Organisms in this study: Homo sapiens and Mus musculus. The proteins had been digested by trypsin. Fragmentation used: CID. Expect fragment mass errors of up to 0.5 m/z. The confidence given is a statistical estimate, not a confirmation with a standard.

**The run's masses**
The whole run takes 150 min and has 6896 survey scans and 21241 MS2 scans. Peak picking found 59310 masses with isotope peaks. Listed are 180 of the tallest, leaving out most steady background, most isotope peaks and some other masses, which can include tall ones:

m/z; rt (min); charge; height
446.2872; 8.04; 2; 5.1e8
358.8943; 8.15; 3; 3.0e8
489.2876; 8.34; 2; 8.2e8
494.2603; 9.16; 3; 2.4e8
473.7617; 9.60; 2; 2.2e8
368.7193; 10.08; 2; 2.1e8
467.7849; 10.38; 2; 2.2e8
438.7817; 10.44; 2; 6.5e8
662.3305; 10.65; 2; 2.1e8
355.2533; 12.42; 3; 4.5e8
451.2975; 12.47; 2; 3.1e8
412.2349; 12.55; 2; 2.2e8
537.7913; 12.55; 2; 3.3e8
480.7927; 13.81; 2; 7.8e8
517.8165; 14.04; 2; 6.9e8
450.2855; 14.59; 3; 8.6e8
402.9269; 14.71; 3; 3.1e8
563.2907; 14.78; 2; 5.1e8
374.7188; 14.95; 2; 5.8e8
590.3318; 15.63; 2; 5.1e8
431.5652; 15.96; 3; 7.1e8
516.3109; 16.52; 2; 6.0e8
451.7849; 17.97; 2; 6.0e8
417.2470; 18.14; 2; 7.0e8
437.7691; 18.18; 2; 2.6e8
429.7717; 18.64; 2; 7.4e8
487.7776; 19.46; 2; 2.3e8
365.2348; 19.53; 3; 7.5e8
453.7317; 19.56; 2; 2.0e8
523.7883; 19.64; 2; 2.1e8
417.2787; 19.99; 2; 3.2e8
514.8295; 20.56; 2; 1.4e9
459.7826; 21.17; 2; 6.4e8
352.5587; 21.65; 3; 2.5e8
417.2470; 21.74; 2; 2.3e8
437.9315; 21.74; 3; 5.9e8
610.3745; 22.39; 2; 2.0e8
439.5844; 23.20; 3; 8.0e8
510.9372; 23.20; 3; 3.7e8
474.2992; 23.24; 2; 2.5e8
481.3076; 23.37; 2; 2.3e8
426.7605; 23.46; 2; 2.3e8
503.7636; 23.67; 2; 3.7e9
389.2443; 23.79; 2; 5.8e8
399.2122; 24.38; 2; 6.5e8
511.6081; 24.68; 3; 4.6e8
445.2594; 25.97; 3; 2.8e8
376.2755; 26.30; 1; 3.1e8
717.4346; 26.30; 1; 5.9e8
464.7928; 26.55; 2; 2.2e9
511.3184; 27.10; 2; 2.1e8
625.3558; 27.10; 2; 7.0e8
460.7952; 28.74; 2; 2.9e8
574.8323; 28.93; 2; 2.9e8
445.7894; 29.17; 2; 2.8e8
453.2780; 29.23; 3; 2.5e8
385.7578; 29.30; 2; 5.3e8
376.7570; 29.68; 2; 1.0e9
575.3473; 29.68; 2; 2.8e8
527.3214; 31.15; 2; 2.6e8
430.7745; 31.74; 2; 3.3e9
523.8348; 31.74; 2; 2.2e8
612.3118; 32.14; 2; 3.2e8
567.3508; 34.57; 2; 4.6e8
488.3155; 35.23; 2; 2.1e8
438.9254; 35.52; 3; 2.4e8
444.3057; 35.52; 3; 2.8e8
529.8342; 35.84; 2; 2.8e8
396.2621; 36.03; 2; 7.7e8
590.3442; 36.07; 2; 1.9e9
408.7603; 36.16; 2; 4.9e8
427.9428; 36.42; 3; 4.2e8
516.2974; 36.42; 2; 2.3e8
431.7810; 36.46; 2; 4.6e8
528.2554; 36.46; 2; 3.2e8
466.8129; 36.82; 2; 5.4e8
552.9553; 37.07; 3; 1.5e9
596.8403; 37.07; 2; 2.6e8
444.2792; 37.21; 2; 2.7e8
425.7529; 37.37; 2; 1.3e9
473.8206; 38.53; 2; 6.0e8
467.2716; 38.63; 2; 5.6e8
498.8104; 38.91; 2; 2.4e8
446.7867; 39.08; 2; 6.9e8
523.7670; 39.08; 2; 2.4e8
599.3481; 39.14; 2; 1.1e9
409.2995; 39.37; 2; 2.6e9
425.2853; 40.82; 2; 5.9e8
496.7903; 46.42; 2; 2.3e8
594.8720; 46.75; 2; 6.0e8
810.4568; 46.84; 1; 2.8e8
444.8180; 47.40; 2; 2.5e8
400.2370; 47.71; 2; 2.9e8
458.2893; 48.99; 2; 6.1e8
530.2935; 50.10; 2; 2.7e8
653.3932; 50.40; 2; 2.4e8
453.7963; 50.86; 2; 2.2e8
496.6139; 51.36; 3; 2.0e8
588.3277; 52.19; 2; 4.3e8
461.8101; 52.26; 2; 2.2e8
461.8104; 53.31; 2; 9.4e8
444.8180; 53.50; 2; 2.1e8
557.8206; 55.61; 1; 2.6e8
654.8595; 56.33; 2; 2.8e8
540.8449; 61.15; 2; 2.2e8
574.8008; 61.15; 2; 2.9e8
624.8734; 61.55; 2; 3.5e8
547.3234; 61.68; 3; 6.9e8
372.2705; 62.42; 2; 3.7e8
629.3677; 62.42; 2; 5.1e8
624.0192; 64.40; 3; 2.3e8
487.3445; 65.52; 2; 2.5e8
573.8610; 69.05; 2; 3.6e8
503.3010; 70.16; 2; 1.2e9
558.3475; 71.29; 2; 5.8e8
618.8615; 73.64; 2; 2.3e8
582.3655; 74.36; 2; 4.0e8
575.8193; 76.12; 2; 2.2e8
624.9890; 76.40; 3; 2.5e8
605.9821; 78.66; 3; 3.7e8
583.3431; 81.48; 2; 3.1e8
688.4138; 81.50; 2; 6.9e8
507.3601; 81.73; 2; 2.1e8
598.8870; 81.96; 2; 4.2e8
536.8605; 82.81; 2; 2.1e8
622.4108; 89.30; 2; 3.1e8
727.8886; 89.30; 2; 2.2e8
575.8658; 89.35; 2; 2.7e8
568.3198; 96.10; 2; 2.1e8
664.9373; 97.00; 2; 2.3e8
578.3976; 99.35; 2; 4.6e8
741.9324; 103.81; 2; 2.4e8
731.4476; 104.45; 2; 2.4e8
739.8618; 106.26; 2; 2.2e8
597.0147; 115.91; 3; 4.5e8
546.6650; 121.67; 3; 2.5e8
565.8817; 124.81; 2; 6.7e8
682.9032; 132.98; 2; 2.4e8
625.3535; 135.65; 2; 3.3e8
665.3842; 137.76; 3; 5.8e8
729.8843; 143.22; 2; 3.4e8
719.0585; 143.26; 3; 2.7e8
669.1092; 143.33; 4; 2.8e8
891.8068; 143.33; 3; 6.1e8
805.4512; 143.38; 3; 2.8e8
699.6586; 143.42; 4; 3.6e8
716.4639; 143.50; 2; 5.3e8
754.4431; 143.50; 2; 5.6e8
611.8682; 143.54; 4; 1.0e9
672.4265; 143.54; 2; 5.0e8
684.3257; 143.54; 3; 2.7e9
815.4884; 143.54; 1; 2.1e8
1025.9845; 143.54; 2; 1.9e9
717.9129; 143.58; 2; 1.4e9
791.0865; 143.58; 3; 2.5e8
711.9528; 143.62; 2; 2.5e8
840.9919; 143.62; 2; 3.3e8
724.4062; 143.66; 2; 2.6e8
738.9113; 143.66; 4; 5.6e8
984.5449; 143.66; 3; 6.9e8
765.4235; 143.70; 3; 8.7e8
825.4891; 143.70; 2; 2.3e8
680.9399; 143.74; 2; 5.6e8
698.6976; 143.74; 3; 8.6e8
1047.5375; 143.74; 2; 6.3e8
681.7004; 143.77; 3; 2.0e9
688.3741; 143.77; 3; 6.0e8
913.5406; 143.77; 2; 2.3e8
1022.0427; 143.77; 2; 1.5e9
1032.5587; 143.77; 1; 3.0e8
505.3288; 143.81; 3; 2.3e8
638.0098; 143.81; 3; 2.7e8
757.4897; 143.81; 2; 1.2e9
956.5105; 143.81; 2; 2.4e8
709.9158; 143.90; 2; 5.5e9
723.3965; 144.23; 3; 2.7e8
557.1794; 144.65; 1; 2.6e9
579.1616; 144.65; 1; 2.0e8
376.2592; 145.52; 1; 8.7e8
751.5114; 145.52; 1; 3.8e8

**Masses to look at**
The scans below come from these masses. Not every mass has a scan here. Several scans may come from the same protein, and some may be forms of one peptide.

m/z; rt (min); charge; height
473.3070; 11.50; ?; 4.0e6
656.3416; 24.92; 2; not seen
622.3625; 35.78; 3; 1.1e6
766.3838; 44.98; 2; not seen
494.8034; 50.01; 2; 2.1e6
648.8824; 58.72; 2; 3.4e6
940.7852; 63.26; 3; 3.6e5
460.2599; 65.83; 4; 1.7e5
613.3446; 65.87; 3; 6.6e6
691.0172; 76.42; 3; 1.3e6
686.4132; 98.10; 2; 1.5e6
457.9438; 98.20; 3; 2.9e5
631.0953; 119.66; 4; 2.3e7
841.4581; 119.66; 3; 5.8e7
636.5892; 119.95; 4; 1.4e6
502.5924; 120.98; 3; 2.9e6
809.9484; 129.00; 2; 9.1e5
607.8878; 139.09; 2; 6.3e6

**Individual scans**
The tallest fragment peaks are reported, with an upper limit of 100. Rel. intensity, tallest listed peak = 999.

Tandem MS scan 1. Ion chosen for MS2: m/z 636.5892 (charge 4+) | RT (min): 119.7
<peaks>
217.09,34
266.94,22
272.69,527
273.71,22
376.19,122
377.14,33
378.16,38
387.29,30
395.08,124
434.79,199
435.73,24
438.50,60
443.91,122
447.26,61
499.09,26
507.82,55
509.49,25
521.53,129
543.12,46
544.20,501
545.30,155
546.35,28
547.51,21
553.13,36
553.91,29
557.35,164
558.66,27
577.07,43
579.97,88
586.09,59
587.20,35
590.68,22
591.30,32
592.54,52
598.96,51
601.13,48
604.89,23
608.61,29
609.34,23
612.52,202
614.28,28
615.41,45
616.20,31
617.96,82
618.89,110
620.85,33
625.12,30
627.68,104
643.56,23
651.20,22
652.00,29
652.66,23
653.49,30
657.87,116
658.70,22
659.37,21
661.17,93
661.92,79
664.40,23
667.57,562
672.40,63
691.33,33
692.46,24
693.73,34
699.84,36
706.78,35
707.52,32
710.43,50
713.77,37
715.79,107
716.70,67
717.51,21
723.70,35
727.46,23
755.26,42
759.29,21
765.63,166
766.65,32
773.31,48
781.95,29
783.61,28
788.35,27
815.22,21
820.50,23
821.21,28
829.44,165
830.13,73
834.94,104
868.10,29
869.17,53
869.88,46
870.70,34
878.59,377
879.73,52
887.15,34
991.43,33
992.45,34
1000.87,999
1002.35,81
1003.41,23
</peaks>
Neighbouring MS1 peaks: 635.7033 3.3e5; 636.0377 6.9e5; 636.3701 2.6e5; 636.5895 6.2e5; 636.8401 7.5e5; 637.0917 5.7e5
Leading candidate: [TMT6plex]-VTGGQTIQVETSSESPFPAK[TMT6plex] and a sodium ion in place of a proton (+21.982 Da), position not fixed by the fragments 90%
Source protein: Microtubule-associated protein 2 (Map2, P20357)
Peak annotations:
mz,ion
376.19,y1
447.26,y2
691.33,y4
788.35,y5
765.63,y12++
829.44,y13++
773.31,b6
443.91,b7++
834.94,b14++
878.59,b15++
272.69,y3++ or b4++
544.20,y3 or b4
557.35,y8++ or b9++
715.79,y11++ or b12++
1000.87,y16++ or b17++
377.14,y1 isotope

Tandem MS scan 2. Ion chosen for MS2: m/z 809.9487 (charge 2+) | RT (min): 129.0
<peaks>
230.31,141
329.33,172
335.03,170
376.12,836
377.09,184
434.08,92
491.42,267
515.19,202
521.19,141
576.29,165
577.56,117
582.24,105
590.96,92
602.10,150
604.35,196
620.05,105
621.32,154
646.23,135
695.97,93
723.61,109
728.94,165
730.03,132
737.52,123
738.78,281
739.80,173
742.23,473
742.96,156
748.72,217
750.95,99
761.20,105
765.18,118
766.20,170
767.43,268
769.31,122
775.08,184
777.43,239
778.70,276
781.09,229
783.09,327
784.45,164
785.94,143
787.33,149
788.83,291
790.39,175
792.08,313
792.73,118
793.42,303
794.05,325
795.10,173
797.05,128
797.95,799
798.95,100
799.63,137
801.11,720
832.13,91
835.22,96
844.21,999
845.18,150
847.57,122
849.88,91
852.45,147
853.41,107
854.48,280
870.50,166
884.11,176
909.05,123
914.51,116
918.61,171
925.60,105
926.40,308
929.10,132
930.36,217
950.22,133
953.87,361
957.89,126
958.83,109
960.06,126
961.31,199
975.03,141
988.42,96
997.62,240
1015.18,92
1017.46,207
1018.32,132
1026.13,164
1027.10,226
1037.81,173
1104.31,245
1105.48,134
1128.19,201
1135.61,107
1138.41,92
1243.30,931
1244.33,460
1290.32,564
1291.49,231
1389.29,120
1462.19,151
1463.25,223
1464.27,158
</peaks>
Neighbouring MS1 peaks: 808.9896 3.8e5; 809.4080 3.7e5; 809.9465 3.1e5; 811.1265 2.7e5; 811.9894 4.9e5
Leading candidate: [TMT6plex]-VWSYSYLDK[TMT6plex] 99%
Source protein: Teneurin-2 (Tenm2, Q9WTS5)
Peak annotations:
mz,ion
376.12,y1
604.35,y3
767.43,y4
854.48,y5
1017.46,y6
1104.31,y7
1290.32,y8
515.19,b2
602.10,b3
765.18,b4
852.45,b5
1015.18,b6
1243.30,b8
801.11,parent-H2O++
377.09,y1 isotope
1018.32,y6 isotope
1105.48,y7 isotope
1244.33,b8 isotope
1291.49,y8 isotope

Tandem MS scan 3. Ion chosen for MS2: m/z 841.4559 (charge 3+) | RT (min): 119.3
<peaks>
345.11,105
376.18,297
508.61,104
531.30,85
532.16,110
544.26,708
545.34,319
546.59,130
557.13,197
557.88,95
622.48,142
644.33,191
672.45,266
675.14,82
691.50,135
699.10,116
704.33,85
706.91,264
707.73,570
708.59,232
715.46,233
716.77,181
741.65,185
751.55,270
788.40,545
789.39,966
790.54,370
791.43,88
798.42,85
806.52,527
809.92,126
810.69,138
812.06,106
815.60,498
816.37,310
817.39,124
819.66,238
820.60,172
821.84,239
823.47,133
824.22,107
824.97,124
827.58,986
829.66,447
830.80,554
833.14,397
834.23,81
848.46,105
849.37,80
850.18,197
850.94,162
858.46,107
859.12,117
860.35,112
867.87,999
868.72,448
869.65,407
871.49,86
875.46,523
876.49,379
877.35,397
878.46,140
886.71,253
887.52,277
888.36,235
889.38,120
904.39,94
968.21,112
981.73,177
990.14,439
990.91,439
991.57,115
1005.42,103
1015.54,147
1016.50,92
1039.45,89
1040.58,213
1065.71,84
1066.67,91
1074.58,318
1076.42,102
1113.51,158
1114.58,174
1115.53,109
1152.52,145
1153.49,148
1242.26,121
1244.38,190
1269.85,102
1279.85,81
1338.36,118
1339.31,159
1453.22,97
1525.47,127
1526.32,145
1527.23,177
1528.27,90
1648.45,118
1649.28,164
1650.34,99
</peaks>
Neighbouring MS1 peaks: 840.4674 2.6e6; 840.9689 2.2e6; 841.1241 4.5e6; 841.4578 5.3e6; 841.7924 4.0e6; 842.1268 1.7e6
Leading candidate: [TMT6plex]-VTGGQTIQ[Deamidated]VETSSESPFPAK[TMT6plex] 35%; or [TMT6plex]-VTGGQ[Deamidated]TIQVETSSESPFPAK[TMT6plex] 15%; or [TMT6plex]-VTGGQTIQVETSSESPFPAK[TMT6plex] via the M+1 peak 5%
Source protein: Microtubule-associated protein 2 (Map2, P20357), if the peptide is right
Peak annotations under the best match:
mz,ion
376.18,y1
691.50,y4
788.40,y5
875.46,y6
1015.54,b8
1114.58,b9
622.48,b10++
716.77,b12++
867.87,b15++
815.60,b14-H2O++
644.33,a5
544.26,y3 or b4
858.46,y6-NH3 or a7
990.14,y16++ or b17++
876.49,y6 isotope
1016.50,b8 isotope
1115.53,b9 isotope

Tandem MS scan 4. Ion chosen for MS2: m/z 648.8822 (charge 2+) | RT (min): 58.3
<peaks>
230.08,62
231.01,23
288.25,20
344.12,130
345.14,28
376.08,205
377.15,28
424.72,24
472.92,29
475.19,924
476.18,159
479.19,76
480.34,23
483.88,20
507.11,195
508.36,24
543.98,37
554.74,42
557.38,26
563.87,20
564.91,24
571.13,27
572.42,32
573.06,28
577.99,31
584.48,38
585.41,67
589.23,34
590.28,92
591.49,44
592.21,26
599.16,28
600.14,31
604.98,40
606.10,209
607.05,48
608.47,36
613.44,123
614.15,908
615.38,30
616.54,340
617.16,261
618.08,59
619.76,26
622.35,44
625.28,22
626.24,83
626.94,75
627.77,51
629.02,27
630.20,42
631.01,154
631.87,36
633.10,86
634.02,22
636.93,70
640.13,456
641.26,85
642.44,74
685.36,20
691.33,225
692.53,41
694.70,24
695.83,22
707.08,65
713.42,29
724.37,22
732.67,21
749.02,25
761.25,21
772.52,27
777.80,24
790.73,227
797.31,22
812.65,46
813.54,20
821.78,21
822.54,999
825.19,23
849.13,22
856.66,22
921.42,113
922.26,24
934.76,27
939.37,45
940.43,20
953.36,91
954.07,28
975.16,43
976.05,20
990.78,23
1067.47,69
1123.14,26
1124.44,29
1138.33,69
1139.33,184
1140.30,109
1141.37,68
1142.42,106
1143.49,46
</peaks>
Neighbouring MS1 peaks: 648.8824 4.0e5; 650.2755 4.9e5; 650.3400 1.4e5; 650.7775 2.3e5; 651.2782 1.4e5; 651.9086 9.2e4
Leading candidate: [TMT6plex]-NYVTDVK[TMT6plex] 99%
Source protein: Teneurin-2 (Tenm2, Q9WTS5)
Peak annotations:
mz,ion
376.08,y1
475.19,y2
590.28,y3
691.33,y4
953.36,y6
344.12,b1
507.11,b2
606.10,b3
822.54,b5
921.42,b6
589.23,b3-NH3
479.19,a2
640.13,parent-H2O++
377.15,y1 isotope
476.18,y2 isotope
607.05,b3 isotope
692.53,y4 isotope
922.26,b6 isotope

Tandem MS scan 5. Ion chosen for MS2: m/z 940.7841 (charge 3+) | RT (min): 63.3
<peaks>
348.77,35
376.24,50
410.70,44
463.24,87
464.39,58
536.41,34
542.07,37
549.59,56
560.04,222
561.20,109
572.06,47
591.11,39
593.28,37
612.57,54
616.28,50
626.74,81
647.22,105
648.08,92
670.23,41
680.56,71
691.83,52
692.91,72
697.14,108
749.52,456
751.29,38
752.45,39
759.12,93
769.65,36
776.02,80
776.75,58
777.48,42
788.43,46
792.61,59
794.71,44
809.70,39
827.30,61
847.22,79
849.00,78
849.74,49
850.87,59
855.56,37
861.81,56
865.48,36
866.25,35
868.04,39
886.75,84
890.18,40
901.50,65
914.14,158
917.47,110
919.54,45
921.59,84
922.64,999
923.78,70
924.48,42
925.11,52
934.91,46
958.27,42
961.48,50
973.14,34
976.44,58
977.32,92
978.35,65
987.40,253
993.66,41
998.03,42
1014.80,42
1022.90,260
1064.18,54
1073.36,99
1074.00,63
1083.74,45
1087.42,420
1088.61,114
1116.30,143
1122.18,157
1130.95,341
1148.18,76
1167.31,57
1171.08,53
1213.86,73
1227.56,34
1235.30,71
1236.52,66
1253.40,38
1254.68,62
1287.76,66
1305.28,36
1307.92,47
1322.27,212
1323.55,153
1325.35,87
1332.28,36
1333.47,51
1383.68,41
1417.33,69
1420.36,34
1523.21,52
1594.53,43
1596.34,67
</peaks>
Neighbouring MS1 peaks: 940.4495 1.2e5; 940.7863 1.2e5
Leading candidate: [TMT6plex]-RTEGYAAFQEDSSGDEAESPSK[TMT6plex] via the M+1 peak 75%; or [TMT6plex]-RTEGYAAFQ[Deamidated]EDSSGDEAESPSK[TMT6plex] 20%
Source protein: RalA-binding protein 1 (Ralbp1, Q62172)
Peak annotations under the best match:
mz,ion
463.24,y2
560.04,y3
647.22,y4
776.02,y5
847.22,y6
976.44,y7
1322.27,y11
921.59,y15++
1074.00,y18++
616.28,b3
1253.40,b9
749.52,b11++
922.64,b15++
987.40,b16++
1022.90,b17++
1087.42,b18++
1130.95,b19++
759.12,y5-NH3
958.27,y7-H2O
1073.36,y8-H2O
561.20,y3 isotope

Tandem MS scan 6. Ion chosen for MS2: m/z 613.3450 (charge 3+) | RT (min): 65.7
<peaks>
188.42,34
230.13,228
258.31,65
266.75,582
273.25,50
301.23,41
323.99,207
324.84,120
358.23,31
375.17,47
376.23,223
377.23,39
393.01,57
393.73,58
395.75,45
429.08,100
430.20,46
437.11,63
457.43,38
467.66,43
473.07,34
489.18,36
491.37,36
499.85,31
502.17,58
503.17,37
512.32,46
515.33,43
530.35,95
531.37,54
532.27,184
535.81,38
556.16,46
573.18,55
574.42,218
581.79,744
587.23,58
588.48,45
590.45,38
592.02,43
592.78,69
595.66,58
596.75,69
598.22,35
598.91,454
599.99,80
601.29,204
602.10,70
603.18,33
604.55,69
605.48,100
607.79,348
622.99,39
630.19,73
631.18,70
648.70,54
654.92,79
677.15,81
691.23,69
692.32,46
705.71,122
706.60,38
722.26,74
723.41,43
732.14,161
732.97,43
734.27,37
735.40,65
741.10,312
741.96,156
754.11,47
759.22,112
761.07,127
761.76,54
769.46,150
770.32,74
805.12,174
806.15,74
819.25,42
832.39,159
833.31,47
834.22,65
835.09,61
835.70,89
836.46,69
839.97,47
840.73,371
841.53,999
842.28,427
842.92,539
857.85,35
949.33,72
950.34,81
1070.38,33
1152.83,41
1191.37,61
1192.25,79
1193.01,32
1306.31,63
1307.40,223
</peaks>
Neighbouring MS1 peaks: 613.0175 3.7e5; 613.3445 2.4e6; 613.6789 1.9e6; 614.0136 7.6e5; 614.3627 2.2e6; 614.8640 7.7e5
Leading candidate: [TMT6plex]-AQTFGTNLEDRK[TMT6plex] 99%
Source protein: Microtubule-associated protein 2 (Map2, P20357)
Peak annotations:
mz,ion
376.23,y1
266.75,y2++
581.79,y8++
654.92,y9++
705.71,y10++
769.46,y11++
301.23,b1
429.08,b2
530.35,b3
677.15,b4
734.27,b5
835.70,b6
732.14,b11++
512.32,b3-H2O
273.25,a1
532.27,y2 or b8++
607.79,parent-H2O+++
377.23,y1 isotope

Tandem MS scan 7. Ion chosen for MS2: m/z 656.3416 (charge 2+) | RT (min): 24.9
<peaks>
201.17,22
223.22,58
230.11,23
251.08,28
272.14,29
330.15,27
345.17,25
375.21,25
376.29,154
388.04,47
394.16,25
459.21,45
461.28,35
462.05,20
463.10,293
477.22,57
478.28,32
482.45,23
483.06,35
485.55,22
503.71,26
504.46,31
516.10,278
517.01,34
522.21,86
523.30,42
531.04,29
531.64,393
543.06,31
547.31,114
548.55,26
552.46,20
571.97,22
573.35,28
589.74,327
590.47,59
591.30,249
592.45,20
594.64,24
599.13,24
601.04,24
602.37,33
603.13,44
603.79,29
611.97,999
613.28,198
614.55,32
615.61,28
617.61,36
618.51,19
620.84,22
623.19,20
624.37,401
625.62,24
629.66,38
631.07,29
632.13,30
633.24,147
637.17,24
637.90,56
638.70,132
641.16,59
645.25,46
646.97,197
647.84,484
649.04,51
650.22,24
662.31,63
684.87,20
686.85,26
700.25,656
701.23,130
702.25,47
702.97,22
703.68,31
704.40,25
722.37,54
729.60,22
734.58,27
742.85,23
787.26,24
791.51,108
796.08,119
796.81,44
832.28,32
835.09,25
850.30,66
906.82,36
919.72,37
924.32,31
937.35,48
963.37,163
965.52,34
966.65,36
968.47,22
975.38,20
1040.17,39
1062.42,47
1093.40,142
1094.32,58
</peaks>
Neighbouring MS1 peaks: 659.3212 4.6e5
Leading candidate: [TMT6plex]-ASQPSPPAQEA 95%
Source protein: Microtubule-associated protein 2 (Map2, P20357)
Peak annotations:
mz,ion
611.97,y6
796.08,y8
924.32,y9
388.04,b2
516.10,b3
613.28,b4
700.25,b5
1093.40,b9
646.97,parent-H2O++
517.01,b3 isotope
701.23,b5 isotope
1094.32,b9 isotope

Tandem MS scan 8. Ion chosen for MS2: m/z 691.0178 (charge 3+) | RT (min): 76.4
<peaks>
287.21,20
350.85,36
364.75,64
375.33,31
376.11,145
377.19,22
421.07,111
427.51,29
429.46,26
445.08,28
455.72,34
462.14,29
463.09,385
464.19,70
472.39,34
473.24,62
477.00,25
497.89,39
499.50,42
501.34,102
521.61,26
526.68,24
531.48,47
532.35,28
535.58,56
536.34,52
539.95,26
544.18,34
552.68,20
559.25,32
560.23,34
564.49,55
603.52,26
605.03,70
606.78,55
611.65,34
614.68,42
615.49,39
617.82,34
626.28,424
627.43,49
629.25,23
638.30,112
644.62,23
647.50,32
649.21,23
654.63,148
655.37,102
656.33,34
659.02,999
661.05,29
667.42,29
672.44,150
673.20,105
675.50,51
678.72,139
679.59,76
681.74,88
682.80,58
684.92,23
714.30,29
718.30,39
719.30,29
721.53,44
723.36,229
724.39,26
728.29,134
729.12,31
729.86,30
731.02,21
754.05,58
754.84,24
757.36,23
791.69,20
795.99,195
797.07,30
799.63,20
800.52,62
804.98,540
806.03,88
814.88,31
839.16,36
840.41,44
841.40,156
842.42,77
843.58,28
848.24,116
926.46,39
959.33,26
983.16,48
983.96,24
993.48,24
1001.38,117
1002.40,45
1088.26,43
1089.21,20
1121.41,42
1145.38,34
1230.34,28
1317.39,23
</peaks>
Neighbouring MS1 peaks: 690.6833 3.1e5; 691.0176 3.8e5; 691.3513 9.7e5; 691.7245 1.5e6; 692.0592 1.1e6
Leading candidate: [TMT6plex]-AAC[Carbamidomethyl]PVLC[Carbamidomethyl]SGN[Deamidated]GQYSK[TMT6plex] 95%
Source protein: Teneurin-2 (Tenm2, Q9WTS5) (or a close relative)
Peak annotations:
mz,ion
376.11,y1
463.09,y2
626.28,y3
926.46,y6
672.44,y10++
629.25,b4
728.29,b5
841.40,b6
1001.38,b7
501.34,b7++
1145.38,b9
659.02,b11++
723.36,b12++
804.98,b13++
848.24,b14++
795.99,b13-H2O++
377.19,y1 isotope
464.19,y2 isotope
627.43,y3 isotope
729.12,b5 isotope
842.42,b6 isotope
1002.40,b7 isotope

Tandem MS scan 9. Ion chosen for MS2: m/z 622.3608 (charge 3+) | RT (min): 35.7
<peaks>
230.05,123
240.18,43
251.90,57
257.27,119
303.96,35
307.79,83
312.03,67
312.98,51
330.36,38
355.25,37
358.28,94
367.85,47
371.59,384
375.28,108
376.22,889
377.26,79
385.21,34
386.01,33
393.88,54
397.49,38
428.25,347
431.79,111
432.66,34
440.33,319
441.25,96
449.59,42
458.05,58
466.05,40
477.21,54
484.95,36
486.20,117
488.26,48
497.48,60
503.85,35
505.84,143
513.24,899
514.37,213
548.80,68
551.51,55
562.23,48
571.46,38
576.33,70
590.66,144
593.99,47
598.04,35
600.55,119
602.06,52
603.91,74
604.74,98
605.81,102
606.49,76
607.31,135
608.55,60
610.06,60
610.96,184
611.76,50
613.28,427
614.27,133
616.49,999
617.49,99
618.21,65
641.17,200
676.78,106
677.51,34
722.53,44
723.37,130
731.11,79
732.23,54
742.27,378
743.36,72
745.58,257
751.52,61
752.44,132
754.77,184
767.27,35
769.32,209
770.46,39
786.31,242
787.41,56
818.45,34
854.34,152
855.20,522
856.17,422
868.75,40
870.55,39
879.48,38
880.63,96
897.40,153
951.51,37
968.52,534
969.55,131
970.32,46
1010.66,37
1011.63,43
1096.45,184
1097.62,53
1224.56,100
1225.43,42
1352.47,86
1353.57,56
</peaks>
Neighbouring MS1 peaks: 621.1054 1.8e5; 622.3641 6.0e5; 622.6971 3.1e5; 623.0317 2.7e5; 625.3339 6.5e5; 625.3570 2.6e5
Leading candidate: [TMT6plex]-QQQQLIQQQHK[TMT6plex] 45%; or [TMT6plex]-QQQQLLQQQHK[TMT6plex] 45%
Source protein: Transcription factor SOX-13 (Sox13, Q04891) (or a close relative)
Peak annotations under the best match:
mz,ion
376.22,y1
513.24,y2
257.27,y2++
641.17,y3
769.32,y4
897.40,y5
505.84,y6++
562.23,y7++
375.28,y7+++
754.77,y10++
486.20,b2
307.79,b3++
742.27,b4
371.59,b4++
428.25,b5++
968.52,b6
1096.45,b7
548.80,b7++
1224.56,b8
613.28,b8++
676.78,b9++
745.58,b10++
616.49,parent-H2O+++
377.26,y1 isotope
514.37,y2 isotope
743.36,b4 isotope
770.46,y4 isotope
969.55,b6 isotope
1097.62,b7 isotope
1225.43,b8 isotope

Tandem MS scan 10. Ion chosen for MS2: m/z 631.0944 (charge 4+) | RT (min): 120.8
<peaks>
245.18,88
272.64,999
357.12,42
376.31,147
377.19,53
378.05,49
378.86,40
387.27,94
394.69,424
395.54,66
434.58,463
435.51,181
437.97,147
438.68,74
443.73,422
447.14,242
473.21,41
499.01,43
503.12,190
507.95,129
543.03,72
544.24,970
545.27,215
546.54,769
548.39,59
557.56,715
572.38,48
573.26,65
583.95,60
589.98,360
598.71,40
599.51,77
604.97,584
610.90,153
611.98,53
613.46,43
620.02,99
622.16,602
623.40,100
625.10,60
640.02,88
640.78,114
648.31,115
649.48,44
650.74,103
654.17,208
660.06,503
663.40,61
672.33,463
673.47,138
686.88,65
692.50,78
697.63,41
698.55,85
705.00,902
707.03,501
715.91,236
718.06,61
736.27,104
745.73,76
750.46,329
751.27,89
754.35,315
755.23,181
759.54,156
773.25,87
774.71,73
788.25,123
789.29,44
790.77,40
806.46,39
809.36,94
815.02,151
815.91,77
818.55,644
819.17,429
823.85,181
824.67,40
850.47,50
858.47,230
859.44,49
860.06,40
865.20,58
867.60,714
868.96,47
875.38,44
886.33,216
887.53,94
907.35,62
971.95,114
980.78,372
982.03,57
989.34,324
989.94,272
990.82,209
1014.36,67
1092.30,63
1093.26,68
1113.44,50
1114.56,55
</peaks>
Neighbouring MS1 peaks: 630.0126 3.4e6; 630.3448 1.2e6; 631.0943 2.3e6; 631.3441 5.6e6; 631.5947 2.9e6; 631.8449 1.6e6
Against scan 1, this peptide measures about 21.98 Da lighter. Shared peaks include that scan's b6, y1, y2 and y5. Moved by the same mass, divided by the ion's charge: scan 1's b14++ to 823.85, b15++ to 867.60, y12++ to 754.35, y13++ to 818.55.
Leading candidate: [TMT6plex]-VTGGQTIQVETSSESPFPAK[TMT6plex] 99%
Source protein: Microtubule-associated protein 2 (Map2, P20357)
Peak annotations:
mz,ion
376.31,y1
447.14,y2
788.25,y5
394.69,y5++
875.38,y6
589.98,y9++
640.78,y10++
705.00,y11++
754.35,y12++
818.55,y13++
773.25,b6
886.33,b7
1014.36,b8
1113.44,b9
622.16,b10++
715.91,b12++
759.54,b13++
823.85,b14++
867.60,b15++
707.03,b12-H2O++
750.46,b13-H2O++
815.02,b14-H2O++
272.64,y3++ or b4++
544.24,y3 or b4
672.33,b5 or b11++
989.34,y16++ or b17++
377.19,y1 isotope
789.29,y5 isotope
887.53,b7 isotope

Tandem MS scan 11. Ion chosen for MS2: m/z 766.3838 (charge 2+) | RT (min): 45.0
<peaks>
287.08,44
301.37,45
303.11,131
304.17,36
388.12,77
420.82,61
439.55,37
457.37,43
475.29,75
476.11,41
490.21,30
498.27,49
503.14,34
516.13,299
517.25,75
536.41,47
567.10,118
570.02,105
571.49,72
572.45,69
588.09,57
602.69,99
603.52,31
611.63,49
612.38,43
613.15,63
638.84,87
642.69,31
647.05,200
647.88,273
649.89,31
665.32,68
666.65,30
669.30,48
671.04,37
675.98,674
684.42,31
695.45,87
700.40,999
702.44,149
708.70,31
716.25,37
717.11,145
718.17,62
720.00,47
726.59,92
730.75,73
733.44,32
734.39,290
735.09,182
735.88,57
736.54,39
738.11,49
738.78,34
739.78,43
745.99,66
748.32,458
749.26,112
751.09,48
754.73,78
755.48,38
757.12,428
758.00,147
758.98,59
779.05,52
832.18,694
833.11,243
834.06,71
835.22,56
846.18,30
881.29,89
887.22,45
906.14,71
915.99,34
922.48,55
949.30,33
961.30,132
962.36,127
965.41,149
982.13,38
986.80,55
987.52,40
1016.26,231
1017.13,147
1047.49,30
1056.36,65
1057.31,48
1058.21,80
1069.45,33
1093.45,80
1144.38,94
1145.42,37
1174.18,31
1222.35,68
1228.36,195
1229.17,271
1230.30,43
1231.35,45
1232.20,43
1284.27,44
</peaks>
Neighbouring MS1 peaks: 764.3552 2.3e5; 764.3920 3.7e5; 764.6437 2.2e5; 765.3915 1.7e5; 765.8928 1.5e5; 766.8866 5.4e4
Against scan 7, the neutral mass is about 220.08 Da heavier. The peaks in common include that scan's b2, b3, b4, b5 and b9. Moved by the same mass: scan 7's y6 to 832.18 (y8 here), y8 to 1016.26 (y10 here), y9 to 1144.38 (y11 here).
Leading candidate: [TMT6plex]-ASQPSPPAQEAGY 99%
Source protein: Microtubule-associated protein 2 (Map2, P20357)
Peak annotations:
mz,ion
567.10,y5
735.09,y7
832.18,y8
1016.26,y10
1144.38,y11
1231.35,y12
388.12,b2
516.13,b3
613.15,b4
700.40,b5
965.41,b8
1093.45,b9
1222.35,b10
717.11,y7-H2O
498.27,b3-H2O
757.12,parent-H2O++
517.25,b3 isotope
833.11,y8 isotope
1017.13,y10 isotope
1145.42,y11 isotope
1232.20,y12 isotope

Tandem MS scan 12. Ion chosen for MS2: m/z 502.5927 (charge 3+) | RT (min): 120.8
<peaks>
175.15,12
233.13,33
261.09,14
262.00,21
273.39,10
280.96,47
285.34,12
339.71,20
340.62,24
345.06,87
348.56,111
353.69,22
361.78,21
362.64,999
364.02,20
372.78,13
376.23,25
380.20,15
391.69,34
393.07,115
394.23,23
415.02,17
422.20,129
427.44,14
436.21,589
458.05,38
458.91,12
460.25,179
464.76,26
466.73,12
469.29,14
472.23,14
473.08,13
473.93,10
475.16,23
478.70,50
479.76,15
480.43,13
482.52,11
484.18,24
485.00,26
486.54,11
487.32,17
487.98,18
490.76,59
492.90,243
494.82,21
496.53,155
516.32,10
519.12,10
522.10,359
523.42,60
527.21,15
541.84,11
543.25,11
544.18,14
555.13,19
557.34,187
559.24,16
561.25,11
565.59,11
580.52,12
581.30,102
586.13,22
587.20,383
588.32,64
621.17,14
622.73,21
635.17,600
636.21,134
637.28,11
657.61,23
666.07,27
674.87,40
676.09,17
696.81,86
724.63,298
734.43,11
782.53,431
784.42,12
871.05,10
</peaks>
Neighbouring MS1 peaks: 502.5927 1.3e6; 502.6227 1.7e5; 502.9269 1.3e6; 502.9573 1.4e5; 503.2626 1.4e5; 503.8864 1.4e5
Leading candidate: [TMT6plex]-DIEHFLEMSR 99%
Source protein: Striatin-interacting proteins 2 (Strip2, Q8C9H6)
Peak annotations:
mz,ion
262.00,y2
393.07,y3
522.10,y4
635.17,y5
391.69,y6++
460.25,y7++
581.30,y9++
345.06,b1
458.05,b2
587.20,b3
362.64,b4++
436.21,b5++
492.90,b6++
557.34,b7++
622.73,b8++
496.53,parent-H2O+++
394.23,y3 isotope
458.91,b2 isotope
588.32,b3 isotope
636.21,y5 isotope

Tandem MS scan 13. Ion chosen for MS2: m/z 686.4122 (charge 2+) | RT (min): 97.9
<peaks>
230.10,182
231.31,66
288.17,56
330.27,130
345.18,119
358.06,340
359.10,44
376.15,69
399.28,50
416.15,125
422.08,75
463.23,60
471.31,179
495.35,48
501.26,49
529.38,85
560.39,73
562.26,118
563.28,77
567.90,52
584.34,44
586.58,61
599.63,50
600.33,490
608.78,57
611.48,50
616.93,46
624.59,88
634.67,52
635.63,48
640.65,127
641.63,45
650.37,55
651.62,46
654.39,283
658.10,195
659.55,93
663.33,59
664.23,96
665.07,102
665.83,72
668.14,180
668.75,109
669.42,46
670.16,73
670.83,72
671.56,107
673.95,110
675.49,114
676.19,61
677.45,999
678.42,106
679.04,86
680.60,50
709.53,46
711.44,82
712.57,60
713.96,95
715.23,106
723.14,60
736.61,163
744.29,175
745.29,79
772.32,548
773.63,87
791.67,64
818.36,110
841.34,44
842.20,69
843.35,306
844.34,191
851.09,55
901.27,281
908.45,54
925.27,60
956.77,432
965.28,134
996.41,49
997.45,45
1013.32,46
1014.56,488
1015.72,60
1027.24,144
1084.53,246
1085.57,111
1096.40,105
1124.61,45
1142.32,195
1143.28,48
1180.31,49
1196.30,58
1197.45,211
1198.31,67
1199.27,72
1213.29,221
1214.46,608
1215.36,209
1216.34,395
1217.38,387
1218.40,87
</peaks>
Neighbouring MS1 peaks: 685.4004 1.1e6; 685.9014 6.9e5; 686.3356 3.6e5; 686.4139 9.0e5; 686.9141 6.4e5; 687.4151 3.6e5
Leading candidate: [TMT6plex]-QLESGVLQIR 99%
Source protein: Roundabout homolog 1 (Robo1, O89026)
Peak annotations:
mz,ion
288.17,y2
416.15,y3
529.38,y4
772.32,y7
901.27,y8
1014.56,y9
358.06,b1
471.31,b2
600.33,b3
744.29,b5
843.35,b6
1084.53,b8
1197.45,b9
996.41,y9-H2O
670.16,b4-NH3
330.27,a1
677.45,parent-H2O++
359.10,b1 isotope
745.29,b5 isotope
844.34,b6 isotope
1015.72,y9 isotope
1085.57,b8 isotope
1198.31,b9 isotope

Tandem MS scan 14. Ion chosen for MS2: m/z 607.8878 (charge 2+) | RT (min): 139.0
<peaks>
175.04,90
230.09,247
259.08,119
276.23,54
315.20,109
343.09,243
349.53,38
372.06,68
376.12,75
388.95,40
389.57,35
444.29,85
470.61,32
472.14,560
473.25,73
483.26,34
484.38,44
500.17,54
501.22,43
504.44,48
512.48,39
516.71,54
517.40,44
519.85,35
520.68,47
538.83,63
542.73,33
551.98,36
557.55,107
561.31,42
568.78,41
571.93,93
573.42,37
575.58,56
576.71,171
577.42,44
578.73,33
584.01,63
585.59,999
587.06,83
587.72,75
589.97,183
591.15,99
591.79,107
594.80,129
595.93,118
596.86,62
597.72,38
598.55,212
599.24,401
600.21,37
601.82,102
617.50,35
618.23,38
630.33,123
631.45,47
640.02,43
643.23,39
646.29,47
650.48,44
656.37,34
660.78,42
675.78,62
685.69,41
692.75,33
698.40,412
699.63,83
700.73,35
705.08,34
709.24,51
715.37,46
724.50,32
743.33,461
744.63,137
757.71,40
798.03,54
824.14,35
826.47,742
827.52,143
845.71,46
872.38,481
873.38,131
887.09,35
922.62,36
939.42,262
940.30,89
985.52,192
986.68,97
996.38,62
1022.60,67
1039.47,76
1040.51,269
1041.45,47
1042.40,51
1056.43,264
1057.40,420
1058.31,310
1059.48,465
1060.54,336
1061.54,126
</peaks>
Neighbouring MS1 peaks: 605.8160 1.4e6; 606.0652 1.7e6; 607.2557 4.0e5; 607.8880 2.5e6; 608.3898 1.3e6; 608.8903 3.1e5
Leading candidate: [TMT6plex]-LEILQLTR 99%
Source protein: Uncharacterized protein (2310061I04Rik, Q3UM69)
Peak annotations:
mz,ion
175.04,y1
630.33,y5
743.33,y6
872.38,y7
343.09,b1
472.14,b2
698.40,b4
826.47,b5
939.42,b6
1040.51,b7
500.17,y4-NH3
1022.60,b7-H2O
315.20,a1
444.29,a2
259.08,y4++ or y2-NH3
599.24,parent-H2O++
473.25,b2 isotope
631.45,y5 isotope
827.52,b5 isotope
873.38,y7 isotope
940.30,b6 isotope
1041.45,b7 isotope

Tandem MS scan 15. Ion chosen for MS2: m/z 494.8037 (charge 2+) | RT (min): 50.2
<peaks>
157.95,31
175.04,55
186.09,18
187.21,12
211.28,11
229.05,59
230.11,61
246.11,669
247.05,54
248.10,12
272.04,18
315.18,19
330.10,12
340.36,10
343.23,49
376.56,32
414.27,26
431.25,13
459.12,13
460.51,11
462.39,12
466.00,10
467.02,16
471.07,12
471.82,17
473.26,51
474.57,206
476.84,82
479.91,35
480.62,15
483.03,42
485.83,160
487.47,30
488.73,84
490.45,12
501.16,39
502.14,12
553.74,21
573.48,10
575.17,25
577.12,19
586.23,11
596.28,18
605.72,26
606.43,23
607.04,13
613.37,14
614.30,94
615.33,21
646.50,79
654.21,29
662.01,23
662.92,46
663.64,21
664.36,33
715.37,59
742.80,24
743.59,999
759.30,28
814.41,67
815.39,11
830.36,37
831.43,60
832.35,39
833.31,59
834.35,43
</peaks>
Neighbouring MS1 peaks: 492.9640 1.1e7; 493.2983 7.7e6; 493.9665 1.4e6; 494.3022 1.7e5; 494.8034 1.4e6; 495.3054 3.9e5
Leading candidate: [TMT6plex]-LASIEAR 95%
Source protein: Roundabout homolog 1 (Robo1, O89026)
Peak annotations:
mz,ion
175.04,y1
246.11,y2
575.17,y5
343.23,b1
414.27,b2
501.16,b3
614.30,b4
743.59,b5
814.41,b6
229.05,y2-NH3
473.26,a3
715.37,a5
485.83,parent-H2O++
502.14,b3 isotope
615.33,b4 isotope
815.39,b6 isotope

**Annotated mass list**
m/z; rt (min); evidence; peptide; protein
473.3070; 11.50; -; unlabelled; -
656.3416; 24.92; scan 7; [TMT6plex]-ASQPSPPAQEA; Map2
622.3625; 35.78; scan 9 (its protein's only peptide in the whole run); [TMT6plex]-QQQQLIQQQHK[TMT6plex] (I or L uncertain); Sox13 (or a close relative) (rests on one peptide)
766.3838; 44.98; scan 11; [TMT6plex]-ASQPSPPAQEAGY; Map2
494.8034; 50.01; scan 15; [TMT6plex]-LASIEAR; Robo1
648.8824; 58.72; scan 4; [TMT6plex]-NYVTDVK[TMT6plex]; Tenm2
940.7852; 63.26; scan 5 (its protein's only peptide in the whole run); [TMT6plex]-RTEGYAAFQEDSSGDEAESPSK[TMT6plex] via the M+1 peak (uncertain); Ralbp1 (rests on one peptide)
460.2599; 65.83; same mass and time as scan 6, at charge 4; [TMT6plex]-AQTFGTNLEDRK[TMT6plex]; Map2
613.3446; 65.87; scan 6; [TMT6plex]-AQTFGTNLEDRK[TMT6plex]; Map2
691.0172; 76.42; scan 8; [TMT6plex]-AAC[Carbamidomethyl]PVLC[Carbamidomethyl]SGN[Deamidated]GQYSK[TMT6plex]; Tenm2 (or a close relative)
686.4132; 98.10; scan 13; [TMT6plex]-QLESGVLQIR; Robo1
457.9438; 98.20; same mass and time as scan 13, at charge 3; [TMT6plex]-QLESGVLQIR; Robo1
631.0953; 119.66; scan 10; [TMT6plex]-VTGGQTIQVETSSESPFPAK[TMT6plex]; Map2
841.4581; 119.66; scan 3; [TMT6plex]-VTGGQTIQ[Deamidated]VETSSESPFPAK[TMT6plex] (only a guess); Map2, if the peptide is right
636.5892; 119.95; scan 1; [TMT6plex]-VTGGQTIQVETSSESPFPAK[TMT6plex] with a sodium ion in place of a proton (+21.982 Da) (unlocalised); Map2
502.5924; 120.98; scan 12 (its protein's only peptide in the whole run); [TMT6plex]-DIEHFLEMSR; Strip2 (rests on one peptide)
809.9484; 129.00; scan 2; [TMT6plex]-VWSYSYLDK[TMT6plex]; Tenm2
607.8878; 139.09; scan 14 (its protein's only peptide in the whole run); [TMT6plex]-LEILQLTR; Uncharacterized protein (Q3UM69) (rests on one peptide)

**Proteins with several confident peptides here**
- Scans 1, 6, 7, 10 and 11: 4 peptides of Microtubule-associated protein 2 (Map2, P20357). These scans cover residues 225-236, 622-634 and 776-795 of its 1828 residues. Scan 3 may belong here too.
- Scans 2, 4 and 8: 3 peptides of Teneurin-2 (Tenm2, Q9WTS5). These scans cover residues 605-619, 1921-1929 and 2464-2470 of its 2764 residues. 1 of the peptides could also come from a close relative.
- Scans 13 and 15: 2 peptides of Roundabout homolog 1 (Robo1, O89026). These scans cover residues 465-474 and 1472-1478 of its 1612 residues.